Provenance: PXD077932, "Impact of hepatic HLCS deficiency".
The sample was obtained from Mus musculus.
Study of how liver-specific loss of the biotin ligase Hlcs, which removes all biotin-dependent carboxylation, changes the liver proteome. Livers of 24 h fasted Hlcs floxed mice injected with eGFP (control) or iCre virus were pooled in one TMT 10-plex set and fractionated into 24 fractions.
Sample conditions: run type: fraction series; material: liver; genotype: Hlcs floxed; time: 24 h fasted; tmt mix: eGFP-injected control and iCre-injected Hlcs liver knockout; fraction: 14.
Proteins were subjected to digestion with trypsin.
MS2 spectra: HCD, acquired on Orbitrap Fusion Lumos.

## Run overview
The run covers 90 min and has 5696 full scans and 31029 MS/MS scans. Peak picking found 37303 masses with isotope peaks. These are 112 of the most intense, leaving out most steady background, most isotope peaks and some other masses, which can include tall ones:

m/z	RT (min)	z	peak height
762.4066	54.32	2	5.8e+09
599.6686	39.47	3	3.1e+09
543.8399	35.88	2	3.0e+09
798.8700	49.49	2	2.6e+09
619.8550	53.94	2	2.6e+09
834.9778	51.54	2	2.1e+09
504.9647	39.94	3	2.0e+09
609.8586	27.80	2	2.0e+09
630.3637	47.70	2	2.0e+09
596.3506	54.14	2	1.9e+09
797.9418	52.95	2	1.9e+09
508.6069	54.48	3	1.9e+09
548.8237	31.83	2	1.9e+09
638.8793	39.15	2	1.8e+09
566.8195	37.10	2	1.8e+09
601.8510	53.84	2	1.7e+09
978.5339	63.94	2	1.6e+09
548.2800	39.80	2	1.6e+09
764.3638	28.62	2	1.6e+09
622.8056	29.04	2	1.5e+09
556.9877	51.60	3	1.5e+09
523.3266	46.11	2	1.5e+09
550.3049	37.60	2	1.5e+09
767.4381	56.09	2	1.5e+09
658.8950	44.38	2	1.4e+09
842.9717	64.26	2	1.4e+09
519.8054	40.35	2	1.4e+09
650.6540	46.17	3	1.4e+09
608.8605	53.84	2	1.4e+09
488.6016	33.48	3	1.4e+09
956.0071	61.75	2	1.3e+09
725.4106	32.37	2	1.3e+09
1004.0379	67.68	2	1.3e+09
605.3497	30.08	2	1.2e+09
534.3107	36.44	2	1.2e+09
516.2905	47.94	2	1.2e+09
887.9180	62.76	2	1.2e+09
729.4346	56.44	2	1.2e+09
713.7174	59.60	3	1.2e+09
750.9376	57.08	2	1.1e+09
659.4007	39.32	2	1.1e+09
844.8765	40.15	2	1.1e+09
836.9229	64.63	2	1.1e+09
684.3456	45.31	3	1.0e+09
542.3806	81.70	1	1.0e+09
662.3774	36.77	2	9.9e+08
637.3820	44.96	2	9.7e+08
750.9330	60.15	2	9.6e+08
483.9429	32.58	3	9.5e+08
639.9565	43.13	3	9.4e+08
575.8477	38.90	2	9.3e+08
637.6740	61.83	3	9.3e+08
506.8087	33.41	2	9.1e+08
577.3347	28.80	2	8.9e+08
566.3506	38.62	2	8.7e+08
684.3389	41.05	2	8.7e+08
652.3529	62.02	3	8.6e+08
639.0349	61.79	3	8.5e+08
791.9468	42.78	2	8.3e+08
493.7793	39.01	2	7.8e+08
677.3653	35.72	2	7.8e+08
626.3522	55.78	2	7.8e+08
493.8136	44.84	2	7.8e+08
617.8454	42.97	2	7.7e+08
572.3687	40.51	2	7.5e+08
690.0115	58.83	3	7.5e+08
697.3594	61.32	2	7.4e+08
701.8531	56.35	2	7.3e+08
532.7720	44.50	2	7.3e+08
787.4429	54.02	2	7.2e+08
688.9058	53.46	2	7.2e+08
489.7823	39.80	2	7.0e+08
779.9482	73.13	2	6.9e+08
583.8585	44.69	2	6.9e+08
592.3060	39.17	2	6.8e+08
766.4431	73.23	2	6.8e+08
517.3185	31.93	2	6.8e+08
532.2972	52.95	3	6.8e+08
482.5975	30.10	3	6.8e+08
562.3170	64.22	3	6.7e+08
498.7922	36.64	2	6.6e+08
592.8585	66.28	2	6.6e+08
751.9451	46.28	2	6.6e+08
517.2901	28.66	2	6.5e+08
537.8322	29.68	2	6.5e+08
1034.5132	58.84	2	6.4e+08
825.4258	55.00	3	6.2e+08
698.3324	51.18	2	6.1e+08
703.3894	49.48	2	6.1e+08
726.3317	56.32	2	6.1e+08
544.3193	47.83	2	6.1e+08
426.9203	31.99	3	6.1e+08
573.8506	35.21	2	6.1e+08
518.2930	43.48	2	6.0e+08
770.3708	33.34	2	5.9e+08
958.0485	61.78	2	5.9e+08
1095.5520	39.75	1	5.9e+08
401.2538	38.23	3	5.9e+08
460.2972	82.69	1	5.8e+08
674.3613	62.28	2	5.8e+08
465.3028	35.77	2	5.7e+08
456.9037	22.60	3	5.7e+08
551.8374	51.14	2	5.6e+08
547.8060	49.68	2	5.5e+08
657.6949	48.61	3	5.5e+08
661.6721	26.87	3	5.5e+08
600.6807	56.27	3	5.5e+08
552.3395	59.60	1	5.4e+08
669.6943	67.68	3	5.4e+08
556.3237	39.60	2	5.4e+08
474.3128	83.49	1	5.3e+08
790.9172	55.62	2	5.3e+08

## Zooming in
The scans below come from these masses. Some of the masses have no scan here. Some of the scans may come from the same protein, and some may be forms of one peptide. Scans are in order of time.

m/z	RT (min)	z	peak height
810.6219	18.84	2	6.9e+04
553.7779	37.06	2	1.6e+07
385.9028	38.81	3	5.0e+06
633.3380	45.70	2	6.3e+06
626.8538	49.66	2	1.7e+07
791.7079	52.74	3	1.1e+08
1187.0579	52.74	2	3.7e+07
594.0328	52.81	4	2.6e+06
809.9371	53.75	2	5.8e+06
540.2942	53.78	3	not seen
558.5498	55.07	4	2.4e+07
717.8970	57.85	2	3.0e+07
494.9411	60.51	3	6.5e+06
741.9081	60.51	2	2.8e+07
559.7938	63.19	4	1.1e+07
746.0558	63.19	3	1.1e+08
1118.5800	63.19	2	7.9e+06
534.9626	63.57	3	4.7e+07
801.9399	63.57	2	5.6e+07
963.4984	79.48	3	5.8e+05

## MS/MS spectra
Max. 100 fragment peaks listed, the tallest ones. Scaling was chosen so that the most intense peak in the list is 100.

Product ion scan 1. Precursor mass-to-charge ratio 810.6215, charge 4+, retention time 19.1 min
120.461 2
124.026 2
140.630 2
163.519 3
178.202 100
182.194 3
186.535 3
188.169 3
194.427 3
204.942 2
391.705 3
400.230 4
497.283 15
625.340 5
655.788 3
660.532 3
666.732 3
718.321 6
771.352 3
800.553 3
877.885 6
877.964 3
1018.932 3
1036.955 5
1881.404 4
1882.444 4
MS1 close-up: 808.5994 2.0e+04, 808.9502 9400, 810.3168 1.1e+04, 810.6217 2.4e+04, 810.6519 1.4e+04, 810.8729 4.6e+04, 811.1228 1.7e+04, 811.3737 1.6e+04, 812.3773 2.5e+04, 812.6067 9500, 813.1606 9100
Candidates, best first: no reliable match

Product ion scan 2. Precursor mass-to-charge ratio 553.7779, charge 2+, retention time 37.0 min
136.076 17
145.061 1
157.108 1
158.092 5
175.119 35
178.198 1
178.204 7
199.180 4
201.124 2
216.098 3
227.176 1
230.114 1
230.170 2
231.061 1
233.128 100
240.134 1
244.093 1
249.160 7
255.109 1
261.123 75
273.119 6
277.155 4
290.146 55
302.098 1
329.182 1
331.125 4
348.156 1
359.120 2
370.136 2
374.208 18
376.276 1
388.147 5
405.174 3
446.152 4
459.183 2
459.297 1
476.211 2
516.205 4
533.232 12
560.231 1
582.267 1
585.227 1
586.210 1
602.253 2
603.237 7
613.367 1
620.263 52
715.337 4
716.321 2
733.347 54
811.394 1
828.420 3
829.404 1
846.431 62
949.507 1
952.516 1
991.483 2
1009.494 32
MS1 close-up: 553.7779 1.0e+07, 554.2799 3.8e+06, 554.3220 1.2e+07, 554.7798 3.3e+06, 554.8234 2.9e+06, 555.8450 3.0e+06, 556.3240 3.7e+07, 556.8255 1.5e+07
Candidates, best first: no reliable match

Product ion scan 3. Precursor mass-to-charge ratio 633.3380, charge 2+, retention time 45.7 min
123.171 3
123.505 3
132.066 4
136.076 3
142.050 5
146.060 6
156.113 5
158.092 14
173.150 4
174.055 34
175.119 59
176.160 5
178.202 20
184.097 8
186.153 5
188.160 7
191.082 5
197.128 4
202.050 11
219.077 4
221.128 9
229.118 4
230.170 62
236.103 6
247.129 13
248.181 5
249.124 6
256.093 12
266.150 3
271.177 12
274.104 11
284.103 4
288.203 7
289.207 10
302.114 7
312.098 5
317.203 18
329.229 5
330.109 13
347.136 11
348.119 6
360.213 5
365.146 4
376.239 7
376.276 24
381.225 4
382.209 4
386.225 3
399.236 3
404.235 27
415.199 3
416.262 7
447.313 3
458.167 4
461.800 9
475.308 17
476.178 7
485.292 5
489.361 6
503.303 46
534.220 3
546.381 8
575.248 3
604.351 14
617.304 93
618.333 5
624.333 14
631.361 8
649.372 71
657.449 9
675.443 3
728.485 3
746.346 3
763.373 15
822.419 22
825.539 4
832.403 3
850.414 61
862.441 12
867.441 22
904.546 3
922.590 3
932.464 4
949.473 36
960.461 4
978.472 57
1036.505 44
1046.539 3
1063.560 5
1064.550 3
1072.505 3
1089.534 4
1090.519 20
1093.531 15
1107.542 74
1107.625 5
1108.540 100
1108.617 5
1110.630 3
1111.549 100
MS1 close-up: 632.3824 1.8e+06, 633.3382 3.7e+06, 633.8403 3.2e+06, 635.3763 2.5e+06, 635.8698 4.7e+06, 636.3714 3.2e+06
Candidates, best first:
1. (+229.16)-SSVEW(+31.99)QIR, probability 0.90
Peak labels: y1-NH3 (158.09); y1 (175.12); intact tag (230.17); y2-NH3 (271.18); y2 (288.20); a1 (289.21); b1 (317.20); a2 (376.24); b2-H2O (386.23); y3-NH3 (399.24); b2 (404.24); y3 (416.26); internal-EW(+31.99)Q-H2O (458.17); a3 (475.31); internal-EW(+31.99)Q (476.18); b3-H2O (485.29); b3 (503.30); internal-SVEW(+31.99) (534.22); internal-VEW(+31.99)Q (575.25); y4-NH3 (617.30); parent-H2O++ (624.33); y5-NH3 (746.35); y5 (763.37); a5 (822.42); b5-H2O (832.40); b5 (850.41); y6 (862.44); y7 (949.47); b6-H2O (960.46); b6 (978.47)

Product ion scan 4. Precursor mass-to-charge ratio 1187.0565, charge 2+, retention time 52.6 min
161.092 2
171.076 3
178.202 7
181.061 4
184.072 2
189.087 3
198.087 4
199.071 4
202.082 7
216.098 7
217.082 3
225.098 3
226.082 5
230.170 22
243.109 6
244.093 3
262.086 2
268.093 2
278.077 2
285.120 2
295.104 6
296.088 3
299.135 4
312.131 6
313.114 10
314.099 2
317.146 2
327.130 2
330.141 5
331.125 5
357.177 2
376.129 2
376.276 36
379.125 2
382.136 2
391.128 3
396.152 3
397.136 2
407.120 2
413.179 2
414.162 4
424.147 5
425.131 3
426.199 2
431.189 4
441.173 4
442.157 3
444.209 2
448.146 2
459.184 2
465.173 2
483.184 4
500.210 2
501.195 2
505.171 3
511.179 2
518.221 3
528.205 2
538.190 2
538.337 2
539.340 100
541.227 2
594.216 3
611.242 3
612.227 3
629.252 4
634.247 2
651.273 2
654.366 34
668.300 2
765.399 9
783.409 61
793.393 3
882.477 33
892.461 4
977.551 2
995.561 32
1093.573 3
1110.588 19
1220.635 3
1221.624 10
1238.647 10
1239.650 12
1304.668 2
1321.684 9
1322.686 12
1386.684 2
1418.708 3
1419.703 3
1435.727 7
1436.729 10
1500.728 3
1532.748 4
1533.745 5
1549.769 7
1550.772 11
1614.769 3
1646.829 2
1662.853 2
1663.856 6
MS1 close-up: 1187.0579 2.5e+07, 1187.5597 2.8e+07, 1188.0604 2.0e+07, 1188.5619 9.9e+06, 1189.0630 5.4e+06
Candidates, best first:
1. TSQNSELNNM(+15.99)QDLVEDYK(+229.16), probability 0.99
Peak labels: a2 (161.09); b2-H2O (171.08); internal-NS-H2O (184.07); b2 (189.09); internal-SQ-H2O (198.09); internal-SE-H2O (199.07); internal-NS (202.08); internal-SQ (216.10); internal-SE (217.08); intact tag (230.17); internal-QN (243.11); internal-QD (244.09); internal-NM(+15.99) (262.09); b3-H2O (299.14); internal-SQN-H2O (312.13); internal-NSE-H2O (313.11); b3 (317.15); internal-SQN (330.14); internal-NSE (331.13); internal-ELN (357.18); internal-NNM(+15.99) (376.13); y1 (376.28); internal-M(+15.99)QD (391.13); b4-H2O (413.18); b4-NH3 (414.16); b4 (431.19); internal-NSEL (444.21); internal-QNSE (459.18); b5-H2O (500.21); b5-NH3 (501.20); internal-NM(+15.99)QD (505.17); b5 (518.22); y2 (539.34); b6-H2O (629.25); y3 (654.37); y4-H2O (765.40); y4 (783.41); y5 (882.48); y6-H2O (977.55); y6 (995.56); y7 (1110.59); y8-H2O (1220.64); y8-NH3 (1221.62); y8 (1238.65); y8 iso1 (1239.65); y9-CH4SO (1321.68); y9-CH4SO iso1 (1322.69); y10-CH4SO (1435.73); y10-CH4SO iso1 (1436.73); y11-CH4SO (1549.77); y11-CH4SO iso1 (1550.77); y12-CH4SO (1662.85)

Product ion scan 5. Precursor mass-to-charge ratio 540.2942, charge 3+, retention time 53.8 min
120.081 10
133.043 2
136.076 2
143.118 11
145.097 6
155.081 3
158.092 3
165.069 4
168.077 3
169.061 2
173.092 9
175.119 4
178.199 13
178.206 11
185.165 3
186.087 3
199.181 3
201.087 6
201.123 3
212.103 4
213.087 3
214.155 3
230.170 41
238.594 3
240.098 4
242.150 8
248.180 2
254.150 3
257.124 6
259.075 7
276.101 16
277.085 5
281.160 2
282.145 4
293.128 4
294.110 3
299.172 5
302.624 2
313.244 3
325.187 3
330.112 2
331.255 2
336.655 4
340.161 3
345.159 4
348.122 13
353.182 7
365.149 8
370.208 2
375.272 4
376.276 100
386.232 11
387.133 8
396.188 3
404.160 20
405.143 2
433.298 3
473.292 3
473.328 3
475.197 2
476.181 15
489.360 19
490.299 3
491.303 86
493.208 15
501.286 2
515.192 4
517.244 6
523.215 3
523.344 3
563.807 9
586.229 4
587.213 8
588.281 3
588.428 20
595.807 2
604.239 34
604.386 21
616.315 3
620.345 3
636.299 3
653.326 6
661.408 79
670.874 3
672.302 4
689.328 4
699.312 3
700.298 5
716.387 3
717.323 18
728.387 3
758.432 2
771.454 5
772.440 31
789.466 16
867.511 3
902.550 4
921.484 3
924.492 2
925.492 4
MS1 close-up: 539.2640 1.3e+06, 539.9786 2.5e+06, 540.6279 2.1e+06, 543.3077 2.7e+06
Candidates, best first:
1. AEM(+15.99)QQILQGLDK(+229.16), probability 0.99
Peak labels: internal-QG-CO (158.09); a2 (173.09); internal-QG (186.09); b2 (201.09); internal-QI-CO (214.16); intact tag (230.17); internal-QI (242.15); internal-QQ (257.12); internal-EM(+15.99)-H2O (259.08); internal-M(+15.99)Q (276.10); internal-EM(+15.99) (277.09); internal-LQG (299.17); b3-H2O (330.11); b3 (348.12); internal-QQI (370.21); y1 (376.28); y5-H2O++ (386.23); internal-EM(+15.99)Q-H2O (387.13); internal-M(+15.99)QQ (404.16); internal-EM(+15.99)Q (405.14); y2-H2O (473.29); b4 (476.18); y2 (491.30); internal-M(+15.99)QQI (517.24); b5-H2O (586.23); b5-NH3 (587.21); b5 (604.24); y3 (604.39); b6-CH4SO (653.33); y4 (661.41); a6 (689.33); b6-H2O (699.31); b6-NH3 (700.30); b6 (717.32); y5-H2O (771.45); y5-NH3 (772.44); y5 (789.47); y6 (902.55)

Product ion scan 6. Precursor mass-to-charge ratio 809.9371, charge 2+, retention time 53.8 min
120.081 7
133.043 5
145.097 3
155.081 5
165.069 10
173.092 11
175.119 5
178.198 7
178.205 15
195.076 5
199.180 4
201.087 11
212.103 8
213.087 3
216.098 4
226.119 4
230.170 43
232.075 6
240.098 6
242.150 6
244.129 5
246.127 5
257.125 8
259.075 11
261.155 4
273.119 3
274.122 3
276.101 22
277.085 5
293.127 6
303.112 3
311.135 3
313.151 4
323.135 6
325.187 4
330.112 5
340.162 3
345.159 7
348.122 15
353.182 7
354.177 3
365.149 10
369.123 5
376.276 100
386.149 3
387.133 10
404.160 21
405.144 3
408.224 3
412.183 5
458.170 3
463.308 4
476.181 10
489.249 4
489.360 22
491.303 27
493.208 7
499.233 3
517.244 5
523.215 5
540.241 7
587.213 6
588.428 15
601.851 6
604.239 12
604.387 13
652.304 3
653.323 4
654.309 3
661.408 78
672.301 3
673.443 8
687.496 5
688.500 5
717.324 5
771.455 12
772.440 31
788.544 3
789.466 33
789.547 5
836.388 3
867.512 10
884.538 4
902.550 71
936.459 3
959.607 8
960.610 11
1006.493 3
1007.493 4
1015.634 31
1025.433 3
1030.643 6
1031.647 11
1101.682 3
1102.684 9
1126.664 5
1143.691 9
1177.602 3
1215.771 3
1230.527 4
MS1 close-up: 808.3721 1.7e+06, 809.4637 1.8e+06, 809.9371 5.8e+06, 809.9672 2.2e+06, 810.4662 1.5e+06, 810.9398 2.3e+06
The same neutral mass as scan 5, in a different charge state and at about the same time. The peaks in common include scan 5's b5, b6, y1, y2, y3, y4, y5 and y6.
Candidates, best first:
1. AEM(+15.99)QQILQGLDK(+229.16), probability 0.99
Peak labels: a2 (173.09); b2 (201.09); intact tag (230.17); internal-QI (242.15); internal-QQ (257.13); internal-EM(+15.99)-H2O (259.08); internal-M(+15.99)Q (276.10); internal-EM(+15.99) (277.09); b3-H2O (330.11); b3 (348.12); y1 (376.28); internal-EM(+15.99)Q-H2O (387.13); internal-M(+15.99)QQ (404.16); internal-EM(+15.99)Q (405.14); b4-CH4SO (412.18); b4-H2O (458.17); b4 (476.18); y2 (491.30); internal-M(+15.99)QQI (517.24); b5-CH4SO (540.24); b5-NH3 (587.21); b5 (604.24); y3 (604.39); b6-CH4SO (653.32); y4 (661.41); b6 (717.32); y5-H2O (771.46); y5-NH3 (772.44); y5 (789.47); y6-H2O (884.54); y6 (902.55); y7 (1015.63); y8-NH3 (1126.66); y8 (1143.69)

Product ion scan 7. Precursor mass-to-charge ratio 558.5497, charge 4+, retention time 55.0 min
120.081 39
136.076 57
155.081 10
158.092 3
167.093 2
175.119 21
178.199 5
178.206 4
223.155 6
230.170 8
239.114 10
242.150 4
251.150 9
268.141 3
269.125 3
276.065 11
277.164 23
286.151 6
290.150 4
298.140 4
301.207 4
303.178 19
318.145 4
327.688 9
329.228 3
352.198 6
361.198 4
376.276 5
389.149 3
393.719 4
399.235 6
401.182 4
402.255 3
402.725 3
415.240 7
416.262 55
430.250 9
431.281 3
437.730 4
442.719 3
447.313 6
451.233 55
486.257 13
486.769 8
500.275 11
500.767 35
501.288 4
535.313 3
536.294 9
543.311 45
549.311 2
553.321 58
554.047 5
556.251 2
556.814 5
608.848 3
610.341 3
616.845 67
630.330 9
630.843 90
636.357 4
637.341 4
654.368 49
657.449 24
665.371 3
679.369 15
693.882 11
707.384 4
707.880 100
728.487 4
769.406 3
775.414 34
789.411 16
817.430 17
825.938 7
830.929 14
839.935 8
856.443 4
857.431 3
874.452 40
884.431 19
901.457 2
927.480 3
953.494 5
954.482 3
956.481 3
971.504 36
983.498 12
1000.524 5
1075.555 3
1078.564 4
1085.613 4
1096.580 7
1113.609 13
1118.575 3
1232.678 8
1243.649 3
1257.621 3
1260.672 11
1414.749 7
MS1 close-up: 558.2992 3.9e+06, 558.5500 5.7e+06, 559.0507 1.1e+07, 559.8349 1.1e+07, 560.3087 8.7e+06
Candidates, best first:
1. (+229.16)-AEAERDVLFPGYTHLQR, probability 0.99
Peak labels: imm(F) (120.08); imm(Y) (136.08); internal-PG (155.08); y1-NH3 (158.09); y1 (175.12); internal-HL-CO (223.16); intact tag (230.17); internal-TH (239.11); internal-LQ (242.15); internal-HL (251.15); y4++ (277.16); y2-NH3 (286.15); b1 (301.21); y2 (303.18); internal-PGY (318.15); y5++ (327.69); internal-THL (352.20); b5++ (393.72); y3-NH3 (399.24); a2 (402.26); y3 (416.26); b2 (430.25); y7++ (437.73); b6-NH3++ (442.72); b6++ (451.23); y8++ (486.26); b7++ (500.77); b3 (501.29); y4-H2O (535.31); y4-NH3 (536.29); y4 (553.32); parent-H2O++++ (554.05); internal-PGYTH (556.25); b4 (630.33); b9++ (630.84); y5-H2O (636.36); y5-NH3 (637.34); y5 (654.37); b10++ (679.37); b11++ (707.88); b5-NH3 (769.41); b12++ (789.41); y6 (817.43); b13-H2O++ (830.93); b13++ (839.94); y7-H2O (856.44); y7-NH3 (857.43); y7 (874.45); b6-NH3 (884.43); b6 (901.46); y8-H2O (953.49); y8-NH3 (954.48); y8 (971.50); b7-NH3 (983.50); b7 (1000.52); a8 (1085.61); b8-NH3 (1096.58); b8 (1113.61); y9 (1118.58); a9 (1232.68); b9-NH3 (1243.65); b9 (1260.67); b11 (1414.75)

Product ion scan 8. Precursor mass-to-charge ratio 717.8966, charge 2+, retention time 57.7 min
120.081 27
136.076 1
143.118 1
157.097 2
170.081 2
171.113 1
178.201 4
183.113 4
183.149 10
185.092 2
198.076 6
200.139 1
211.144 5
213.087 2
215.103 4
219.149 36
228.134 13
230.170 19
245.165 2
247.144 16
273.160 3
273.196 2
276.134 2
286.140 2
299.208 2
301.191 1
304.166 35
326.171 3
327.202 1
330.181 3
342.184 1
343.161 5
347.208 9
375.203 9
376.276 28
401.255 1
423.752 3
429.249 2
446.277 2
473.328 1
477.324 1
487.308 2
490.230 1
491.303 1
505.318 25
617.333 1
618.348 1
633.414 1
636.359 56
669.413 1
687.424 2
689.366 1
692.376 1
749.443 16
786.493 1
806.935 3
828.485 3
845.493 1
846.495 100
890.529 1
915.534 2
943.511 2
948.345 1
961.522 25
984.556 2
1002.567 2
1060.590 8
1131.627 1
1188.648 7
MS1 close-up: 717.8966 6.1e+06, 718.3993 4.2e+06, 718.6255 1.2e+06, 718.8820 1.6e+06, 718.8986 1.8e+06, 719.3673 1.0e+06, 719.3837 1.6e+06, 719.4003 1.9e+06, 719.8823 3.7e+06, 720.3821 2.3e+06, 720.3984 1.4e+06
Candidates, best first:
1. FVGAVDPIMEK(+229.16), probability 0.99
Peak labels: imm(F) (120.08); internal-AV-CO (143.12); internal-VG (157.10); internal-AV (171.11); internal-PI-CO (183.15); internal-DP-CO (185.09); internal-PI (211.14); internal-DP (213.09); internal-VD (215.10); a2 (219.15); internal-VGA (228.13); intact tag (230.17); b2 (247.14); internal-AVD (286.14); b3 (304.17); internal-DPI (326.17); internal-VGAV (327.20); internal-PIM (342.18); internal-GAVD (343.16); a4 (347.21); b4 (375.20); y1 (376.28); y5++ (423.75); y2-H2O (487.31); y2 (505.32); y3-H2O (618.35); y3 (636.36); y4 (749.44); y5-H2O (828.49); y5 (846.50); y6-H2O (943.51); y6 (961.52); y7 (1060.59); y8 (1131.63); y9 (1188.65)

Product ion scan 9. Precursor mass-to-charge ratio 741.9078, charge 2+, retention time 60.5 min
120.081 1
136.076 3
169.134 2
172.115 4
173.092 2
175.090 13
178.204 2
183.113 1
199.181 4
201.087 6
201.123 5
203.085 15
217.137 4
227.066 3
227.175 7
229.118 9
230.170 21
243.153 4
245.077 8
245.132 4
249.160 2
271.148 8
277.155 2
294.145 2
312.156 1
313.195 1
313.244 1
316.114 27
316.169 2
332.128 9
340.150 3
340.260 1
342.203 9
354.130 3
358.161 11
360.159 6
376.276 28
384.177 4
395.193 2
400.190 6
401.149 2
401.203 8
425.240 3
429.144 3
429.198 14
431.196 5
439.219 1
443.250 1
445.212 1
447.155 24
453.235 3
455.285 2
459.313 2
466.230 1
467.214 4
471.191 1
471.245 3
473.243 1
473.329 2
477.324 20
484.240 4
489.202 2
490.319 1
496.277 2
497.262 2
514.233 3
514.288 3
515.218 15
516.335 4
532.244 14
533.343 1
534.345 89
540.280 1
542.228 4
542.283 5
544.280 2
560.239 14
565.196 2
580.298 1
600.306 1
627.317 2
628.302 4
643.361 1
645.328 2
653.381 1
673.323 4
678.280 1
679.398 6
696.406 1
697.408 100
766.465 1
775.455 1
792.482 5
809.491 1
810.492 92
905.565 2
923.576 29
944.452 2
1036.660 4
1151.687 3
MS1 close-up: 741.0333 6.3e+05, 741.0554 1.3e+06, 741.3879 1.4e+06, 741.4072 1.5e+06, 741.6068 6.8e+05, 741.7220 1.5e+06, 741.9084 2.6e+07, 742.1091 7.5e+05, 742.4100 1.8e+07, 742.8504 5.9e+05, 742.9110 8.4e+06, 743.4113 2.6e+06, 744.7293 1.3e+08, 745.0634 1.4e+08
Candidates, best first:
1. MAEDLILYGTK(+229.16), probability 0.99
Peak labels: imm(Y) (136.08); internal-AE-CO (173.09); a2 (175.09); internal-LI-CO (199.18); internal-AE (201.09); internal-DL-CO (201.12); b2 (203.09); internal-ED-H2O (227.07); internal-LI (227.18); internal-DL (229.12); intact tag (230.17); internal-ED (245.08); internal-LY-CO (249.16); internal-LY (277.16); internal-AED (316.11); b3 (332.13); internal-EDL-H2O (340.15); internal-LIL (340.26); internal-DLI (342.20); internal-EDL (358.16); y1 (376.28); b4-H2O (429.14); internal-AEDL (429.20); b4 (447.16); internal-DLIL (455.29); y2-H2O (459.31); internal-EDLI (471.25); y2 (477.32); y3-H2O (516.34); a5 (532.24); y3 (534.35); b5-H2O (542.23); b5 (560.24); a6 (645.33); b6 (673.32); y4-H2O (679.40); y4 (697.41); y5-H2O (792.48); y5 (810.49); y6-H2O (905.57); y6 (923.58); y7 (1036.66); y8 (1151.69)

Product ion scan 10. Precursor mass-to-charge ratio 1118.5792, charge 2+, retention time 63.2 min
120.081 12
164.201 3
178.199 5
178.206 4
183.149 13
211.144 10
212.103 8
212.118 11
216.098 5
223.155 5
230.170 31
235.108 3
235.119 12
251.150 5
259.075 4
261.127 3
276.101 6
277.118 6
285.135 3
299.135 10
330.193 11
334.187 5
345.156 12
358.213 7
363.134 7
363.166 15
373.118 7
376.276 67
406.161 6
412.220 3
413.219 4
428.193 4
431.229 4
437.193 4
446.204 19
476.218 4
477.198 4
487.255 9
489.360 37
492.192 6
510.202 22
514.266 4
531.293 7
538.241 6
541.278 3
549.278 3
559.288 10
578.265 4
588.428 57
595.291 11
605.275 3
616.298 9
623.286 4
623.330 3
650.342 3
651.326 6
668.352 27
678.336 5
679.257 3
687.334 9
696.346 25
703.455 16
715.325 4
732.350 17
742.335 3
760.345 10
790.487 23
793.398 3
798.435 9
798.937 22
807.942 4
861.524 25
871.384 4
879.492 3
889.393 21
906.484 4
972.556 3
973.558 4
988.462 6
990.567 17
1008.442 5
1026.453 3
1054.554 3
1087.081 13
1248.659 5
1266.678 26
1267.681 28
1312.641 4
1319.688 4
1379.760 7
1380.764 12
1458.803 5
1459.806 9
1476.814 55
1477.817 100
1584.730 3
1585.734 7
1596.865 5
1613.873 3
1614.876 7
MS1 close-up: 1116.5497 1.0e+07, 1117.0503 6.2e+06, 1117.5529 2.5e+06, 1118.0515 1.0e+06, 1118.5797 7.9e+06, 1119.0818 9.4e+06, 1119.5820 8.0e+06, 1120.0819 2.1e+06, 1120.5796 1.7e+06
Candidates, best first:
1. FSQM(+15.99)LHPIFEEASDVIK(+229.16), probability 0.99
Peak labels: imm(F) (120.08); internal-PI-CO (183.15); internal-PI (211.14); internal-SQ (216.10); internal-LH-CO (223.16); intact tag (230.17); b2 (235.11); internal-HP (235.12); internal-LH (251.15); internal-M(+15.99)L (261.13); internal-QM(+15.99) (276.10); internal-FE (277.12); b3-H2O (345.16); internal-PIF (358.21); internal-SQM(+15.99) (363.13); b3 (363.17); y1 (376.28); internal-FEE (406.16); b4-CH4SO (446.20); internal-SQM(+15.99)L (476.22); internal-FEEA (477.20); internal-PIFE (487.26); y2 (489.36); b4-H2O (492.19); b4 (510.20); b5-CH4SO (559.29); y3 (588.43); a5 (595.29); b5-H2O (605.28); internal-PIFEE (616.30); b5 (623.29); internal-PIFEEA (687.33); b6-CH4SO (696.35); y4 (703.46); b12-NH3++ (715.33); a6 (732.35); b6-H2O (742.34); b6 (760.35); y5 (790.49); b7-CH4SO (793.40); y12-H2O++ (798.44); y6 (861.52); b8-CH4SO (906.48); y7-H2O (972.56); y7-H2O iso1 (973.56); y7 (990.57); y9-H2O (1248.66); y9 (1266.68); y9 iso1 (1267.68); y10 (1379.76); y10 iso1 (1380.76); y11-H2O (1458.80); y11-H2O iso1 (1459.81); y11 (1476.81); b14-CH4SO (1584.73); y12 (1613.87)

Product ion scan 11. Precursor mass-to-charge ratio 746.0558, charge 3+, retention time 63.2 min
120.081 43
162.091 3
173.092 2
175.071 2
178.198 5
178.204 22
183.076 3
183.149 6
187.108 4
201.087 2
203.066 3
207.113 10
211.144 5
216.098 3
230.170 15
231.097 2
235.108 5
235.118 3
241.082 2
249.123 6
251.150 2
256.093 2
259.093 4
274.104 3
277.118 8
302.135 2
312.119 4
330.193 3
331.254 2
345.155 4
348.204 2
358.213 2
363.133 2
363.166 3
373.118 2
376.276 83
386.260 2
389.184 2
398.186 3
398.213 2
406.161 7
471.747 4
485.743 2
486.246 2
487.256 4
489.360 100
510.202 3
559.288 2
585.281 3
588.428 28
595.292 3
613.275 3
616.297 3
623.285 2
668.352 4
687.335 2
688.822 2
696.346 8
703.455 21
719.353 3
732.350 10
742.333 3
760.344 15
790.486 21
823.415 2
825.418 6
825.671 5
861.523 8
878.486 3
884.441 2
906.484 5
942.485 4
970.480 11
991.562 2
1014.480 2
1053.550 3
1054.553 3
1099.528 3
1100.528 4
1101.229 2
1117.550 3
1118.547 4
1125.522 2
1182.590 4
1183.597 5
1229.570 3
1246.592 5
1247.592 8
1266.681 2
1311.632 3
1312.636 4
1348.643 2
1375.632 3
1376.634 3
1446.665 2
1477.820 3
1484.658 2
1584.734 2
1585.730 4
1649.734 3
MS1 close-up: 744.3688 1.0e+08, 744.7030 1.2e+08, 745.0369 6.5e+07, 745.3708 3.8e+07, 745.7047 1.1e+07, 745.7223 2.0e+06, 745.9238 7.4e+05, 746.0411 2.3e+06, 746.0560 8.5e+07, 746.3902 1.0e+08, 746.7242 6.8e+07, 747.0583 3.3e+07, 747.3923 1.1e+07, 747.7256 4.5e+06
The same neutral mass as scan 10, in a different charge state and at about the same time. Shared peaks include scan 10's b6, y1, y2, y3, y4, y5, y6 and y9.
Candidates, best first:
1. FSQM(+15.99)LHPIFEEASDVIK(+229.16), probability 0.99
Peak labels: imm(F) (120.08); internal-EA-CO (173.09); internal-SD-CO (175.07); internal-EA-H2O (183.08); internal-PI-CO (183.15); internal-EA (201.09); internal-SD (203.07); a2 (207.11); internal-PI (211.14); internal-SQ (216.10); intact tag (230.17); internal-EE-CO (231.10); b2 (235.11); internal-HP (235.12); internal-EE-H2O (241.08); internal-FE-CO (249.12); internal-LH (251.15); internal-ASD-H2O (256.09); internal-EE (259.09); internal-ASD (274.10); internal-FE (277.12); internal-SDV (302.14); b3-H2O (345.16); internal-LHP (348.20); internal-PIF (358.21); internal-SQM(+15.99) (363.13); b3 (363.17); y1 (376.28); internal-QM(+15.99)L (389.18); internal-M(+15.99)LH (398.19); internal-FEE (406.16); b8++ (485.74); internal-PIFE (487.26); y2 (489.36); b4 (510.20); b5-CH4SO (559.29); y3 (588.43); a5 (595.29); internal-PIFEE (616.30); b5 (623.29); internal-PIFEEA (687.34); b6-CH4SO (696.35); y4 (703.46); a6 (732.35); b6-H2O (742.33); b6 (760.34); y5 (790.49); y6 (861.52); b8-CH4SO (906.48); a8 (942.49); b8 (970.48); b9-CH4SO (1053.55); b9-CH4SO iso1 (1054.55); b9-NH3 (1100.53); b9 (1117.55); b9 iso1 (1118.55); b10-CH4SO (1182.59); b10-CH4SO iso1 (1183.60); b10-NH3 (1229.57); b10 (1246.59); y9 (1266.68); b11-CH4SO (1311.63); b11-CH4SO iso1 (1312.64); b11 (1375.63); b11 iso1 (1376.63); b12 (1446.67); b14-CH4SO (1584.73); b14-CH4SO iso1 (1585.73)

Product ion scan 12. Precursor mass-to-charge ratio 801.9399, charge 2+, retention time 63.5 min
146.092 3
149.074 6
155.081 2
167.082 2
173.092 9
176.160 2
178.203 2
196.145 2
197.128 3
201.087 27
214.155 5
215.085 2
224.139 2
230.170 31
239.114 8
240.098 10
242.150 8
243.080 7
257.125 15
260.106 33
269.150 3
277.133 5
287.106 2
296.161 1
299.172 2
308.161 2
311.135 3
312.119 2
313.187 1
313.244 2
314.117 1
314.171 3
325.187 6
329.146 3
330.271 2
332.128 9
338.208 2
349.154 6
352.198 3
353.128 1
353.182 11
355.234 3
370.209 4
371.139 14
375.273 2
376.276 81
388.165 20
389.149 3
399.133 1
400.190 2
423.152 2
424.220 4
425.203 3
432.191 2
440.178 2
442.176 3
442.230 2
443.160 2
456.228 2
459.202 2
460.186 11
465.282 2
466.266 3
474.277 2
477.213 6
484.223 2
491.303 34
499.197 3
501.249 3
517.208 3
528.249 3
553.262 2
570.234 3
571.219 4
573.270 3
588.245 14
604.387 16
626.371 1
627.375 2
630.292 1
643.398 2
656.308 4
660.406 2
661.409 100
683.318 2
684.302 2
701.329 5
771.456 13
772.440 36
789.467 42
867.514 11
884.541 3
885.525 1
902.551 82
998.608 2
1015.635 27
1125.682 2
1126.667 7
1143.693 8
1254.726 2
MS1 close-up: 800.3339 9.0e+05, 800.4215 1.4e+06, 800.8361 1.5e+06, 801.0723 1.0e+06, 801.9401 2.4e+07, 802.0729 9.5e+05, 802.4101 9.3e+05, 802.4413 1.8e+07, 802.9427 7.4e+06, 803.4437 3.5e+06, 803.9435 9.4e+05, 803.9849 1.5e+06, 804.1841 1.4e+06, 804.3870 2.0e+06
Against scan 6, this peptide measures about 15.99 Da lighter. Recurring here: that scan's y1, y2, y3, y4, y5, y6, y7 and y8. Shifted by that mass: that scan's b3 to 332.13, b4 to 460.19, b5 to 588.25, b6 to 701.33.
Candidates, best first:
1. AEMQQILQGLDK(+229.16), probability 0.99
Peak labels: a2 (173.09); b2 (201.09); internal-QI-CO (214.16); intact tag (230.17); internal-QI (242.15); internal-QQ (257.13); internal-MQ (260.11); internal-LQG (299.17); b3-H2O (314.12); b3 (332.13); internal-QIL (355.23); internal-QQI (370.21); internal-EMQ-H2O (371.14); y1 (376.28); internal-MQQ (388.17); internal-EMQ (389.15); a4 (432.19); b4-H2O (442.18); b4-NH3 (443.16); b4 (460.19); y2-NH3 (474.28); y2 (491.30); internal-MQQI (501.25); internal-EMQQ (517.21); b5-H2O (570.23); b5-NH3 (571.22); b5 (588.25); y3 (604.39); y9-H2O++ (627.38); y4-H2O (643.40); y4 (661.41); b6-H2O (683.32); b6-NH3 (684.30); b6 (701.33); y5-H2O (771.46); y5-NH3 (772.44); y5 (789.47); y6-H2O (884.54); y6-NH3 (885.53); y6 (902.55); y7-NH3 (998.61); y7 (1015.64); y8-H2O (1125.68); y8-NH3 (1126.67); y8 (1143.69); y9-NH3 (1254.73)

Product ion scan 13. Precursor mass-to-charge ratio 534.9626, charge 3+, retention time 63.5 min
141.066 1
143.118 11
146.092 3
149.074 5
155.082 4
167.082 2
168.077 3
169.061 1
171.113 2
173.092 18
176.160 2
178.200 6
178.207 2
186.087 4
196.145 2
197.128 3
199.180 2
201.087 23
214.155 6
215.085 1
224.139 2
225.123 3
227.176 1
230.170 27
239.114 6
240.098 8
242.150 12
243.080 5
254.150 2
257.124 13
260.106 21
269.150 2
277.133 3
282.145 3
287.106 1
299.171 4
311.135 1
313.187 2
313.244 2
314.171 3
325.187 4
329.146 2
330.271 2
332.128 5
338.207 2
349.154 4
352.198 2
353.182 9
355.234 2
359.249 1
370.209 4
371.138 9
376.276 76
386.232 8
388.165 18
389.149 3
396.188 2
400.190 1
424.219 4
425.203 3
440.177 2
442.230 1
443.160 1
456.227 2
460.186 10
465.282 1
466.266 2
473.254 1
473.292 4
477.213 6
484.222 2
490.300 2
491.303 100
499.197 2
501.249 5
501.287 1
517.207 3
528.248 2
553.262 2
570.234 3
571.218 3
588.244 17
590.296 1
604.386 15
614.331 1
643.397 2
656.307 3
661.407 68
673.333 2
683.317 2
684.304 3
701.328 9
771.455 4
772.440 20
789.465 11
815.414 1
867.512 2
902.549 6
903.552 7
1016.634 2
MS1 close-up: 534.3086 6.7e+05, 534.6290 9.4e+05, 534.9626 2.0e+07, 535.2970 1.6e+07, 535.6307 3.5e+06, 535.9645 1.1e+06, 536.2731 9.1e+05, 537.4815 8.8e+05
Same neutral mass as scan 12, in a different charge state and at about the same time. Shared peaks include that scan's b5, b6, y1, y2, y3, y4, y5 and y6.
Candidates, best first:
1. AEMQQILQGLDK(+229.16), probability 0.99
Peak labels: internal-GL-CO (143.12); internal-GL (171.11); a2 (173.09); internal-QG (186.09); internal-IL-CO (199.18); b2 (201.09); internal-QI-CO (214.16); internal-IL (227.18); intact tag (230.17); internal-QI (242.15); internal-QQ (257.12); internal-MQ (260.11); internal-LQG (299.17); b3 (332.13); internal-QIL (355.23); y1-NH3 (359.25); internal-QQI (370.21); internal-EMQ-H2O (371.14); y1 (376.28); y5-H2O++ (386.23); internal-MQQ (388.17); internal-EMQ (389.15); b4-NH3 (443.16); b4 (460.19); y2-H2O (473.29); y2 (491.30); internal-MQQI (501.25); internal-EMQQ (517.21); b5-H2O (570.23); b5-NH3 (571.22); b5 (588.24); y3 (604.39); y4-H2O (643.40); y4 (661.41); a6 (673.33); b6-H2O (683.32); b6-NH3 (684.30); b6 (701.33); y5-H2O (771.46); y5-NH3 (772.44); y5 (789.47); y6 (902.55)

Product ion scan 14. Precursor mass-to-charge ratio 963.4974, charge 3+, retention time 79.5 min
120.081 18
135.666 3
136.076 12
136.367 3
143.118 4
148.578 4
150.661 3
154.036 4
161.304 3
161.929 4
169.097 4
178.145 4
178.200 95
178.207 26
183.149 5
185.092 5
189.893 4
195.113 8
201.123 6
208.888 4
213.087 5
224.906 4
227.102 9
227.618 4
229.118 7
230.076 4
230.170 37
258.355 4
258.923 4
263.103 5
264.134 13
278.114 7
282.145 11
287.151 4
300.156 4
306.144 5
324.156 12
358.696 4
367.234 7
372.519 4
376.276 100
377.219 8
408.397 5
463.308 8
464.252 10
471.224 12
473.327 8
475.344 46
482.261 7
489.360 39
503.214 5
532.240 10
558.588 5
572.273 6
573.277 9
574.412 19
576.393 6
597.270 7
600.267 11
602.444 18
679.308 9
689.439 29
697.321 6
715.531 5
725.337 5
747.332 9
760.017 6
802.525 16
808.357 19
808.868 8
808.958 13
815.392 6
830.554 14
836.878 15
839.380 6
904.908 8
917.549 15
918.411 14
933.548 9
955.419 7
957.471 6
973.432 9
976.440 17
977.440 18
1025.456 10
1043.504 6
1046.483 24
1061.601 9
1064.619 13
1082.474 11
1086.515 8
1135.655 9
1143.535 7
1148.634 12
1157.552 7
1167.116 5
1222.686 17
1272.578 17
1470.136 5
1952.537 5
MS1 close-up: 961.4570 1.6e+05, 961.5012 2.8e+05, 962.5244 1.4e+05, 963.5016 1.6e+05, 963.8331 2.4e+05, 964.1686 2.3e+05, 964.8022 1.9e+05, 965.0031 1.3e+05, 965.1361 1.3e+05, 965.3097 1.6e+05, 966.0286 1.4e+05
Candidates, best first:
1. EPPPEFEFIADPPSISAFDLDVVK(+229.16), probability 0.99
Peak labels: imm(F) (120.08); b2 (227.10); intact tag (230.17); internal-PPS-H2O (264.13); internal-PPS (282.15); internal-IAD (300.16); b3-H2O (306.14); b3 (324.16); y1 (376.28); internal-PPEF (471.22); y2 (475.34); internal-PPSIS (482.26); internal-PEFE (503.21); b5-H2O (532.24); y3 (574.41); internal-PPEFE (600.27); b6-H2O (679.31); y4 (689.44); b6 (697.32); internal-PPEFEF (747.33); y5 (802.53); b7-H2O (808.36); y13++ (808.96); y6 (917.55); b8-H2O (955.42); b8 (973.43); y7 (1064.62); b9 (1086.52); y8 (1135.66); b10 (1157.55); y9 (1222.69); b11 (1272.58)

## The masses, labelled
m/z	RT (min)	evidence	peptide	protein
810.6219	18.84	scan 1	no label	-
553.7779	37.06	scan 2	no label	-
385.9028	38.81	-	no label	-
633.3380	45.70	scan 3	(+229.16)-SSVEW(+31.99)QIR	Asl
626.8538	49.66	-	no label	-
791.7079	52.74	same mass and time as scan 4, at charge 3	TSQNSELNNM(+15.99)QDLVEDYK(+229.16)	KRT2 of Homo sapiens (or a close relative), a contaminant
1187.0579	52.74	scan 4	TSQNSELNNM(+15.99)QDLVEDYK(+229.16)	KRT2 of Homo sapiens (or a close relative), a contaminant
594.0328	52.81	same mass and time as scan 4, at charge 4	TSQNSELNNM(+15.99)QDLVEDYK(+229.16)	KRT2 of Homo sapiens (or a close relative), a contaminant
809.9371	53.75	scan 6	AEM(+15.99)QQILQGLDK(+229.16)	Asl
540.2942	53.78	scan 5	AEM(+15.99)QQILQGLDK(+229.16)	Asl
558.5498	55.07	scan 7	(+229.16)-AEAERDVLFPGYTHLQR	Asl
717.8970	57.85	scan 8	FVGAVDPIMEK(+229.16)	Asl
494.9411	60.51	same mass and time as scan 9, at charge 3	MAEDLILYGTK(+229.16)	Asl
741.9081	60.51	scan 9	MAEDLILYGTK(+229.16)	Asl
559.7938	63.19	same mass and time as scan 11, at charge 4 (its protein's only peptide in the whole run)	FSQM(+15.99)LHPIFEEASDVIK(+229.16)	Erp44 (rests on one peptide)
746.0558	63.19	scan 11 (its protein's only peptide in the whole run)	FSQM(+15.99)LHPIFEEASDVIK(+229.16)	Erp44 (rests on one peptide)
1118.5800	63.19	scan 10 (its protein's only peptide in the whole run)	FSQM(+15.99)LHPIFEEASDVIK(+229.16)	Erp44 (rests on one peptide)
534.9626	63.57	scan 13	AEMQQILQGLDK(+229.16)	Asl
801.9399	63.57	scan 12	AEMQQILQGLDK(+229.16)	Asl
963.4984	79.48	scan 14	EPPPEFEFIADPPSISAFDLDVVK(+229.16)	Sf3a1

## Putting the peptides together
- Scans 3, 5, 6, 7, 8, 9, 12 and 13: 5 peptides of Argininosuccinate lyase (Asl, Q91YI0). These scans cover residues 13-23, 58-69, 147-163, 256-266 and 446-453 of its 464 residues.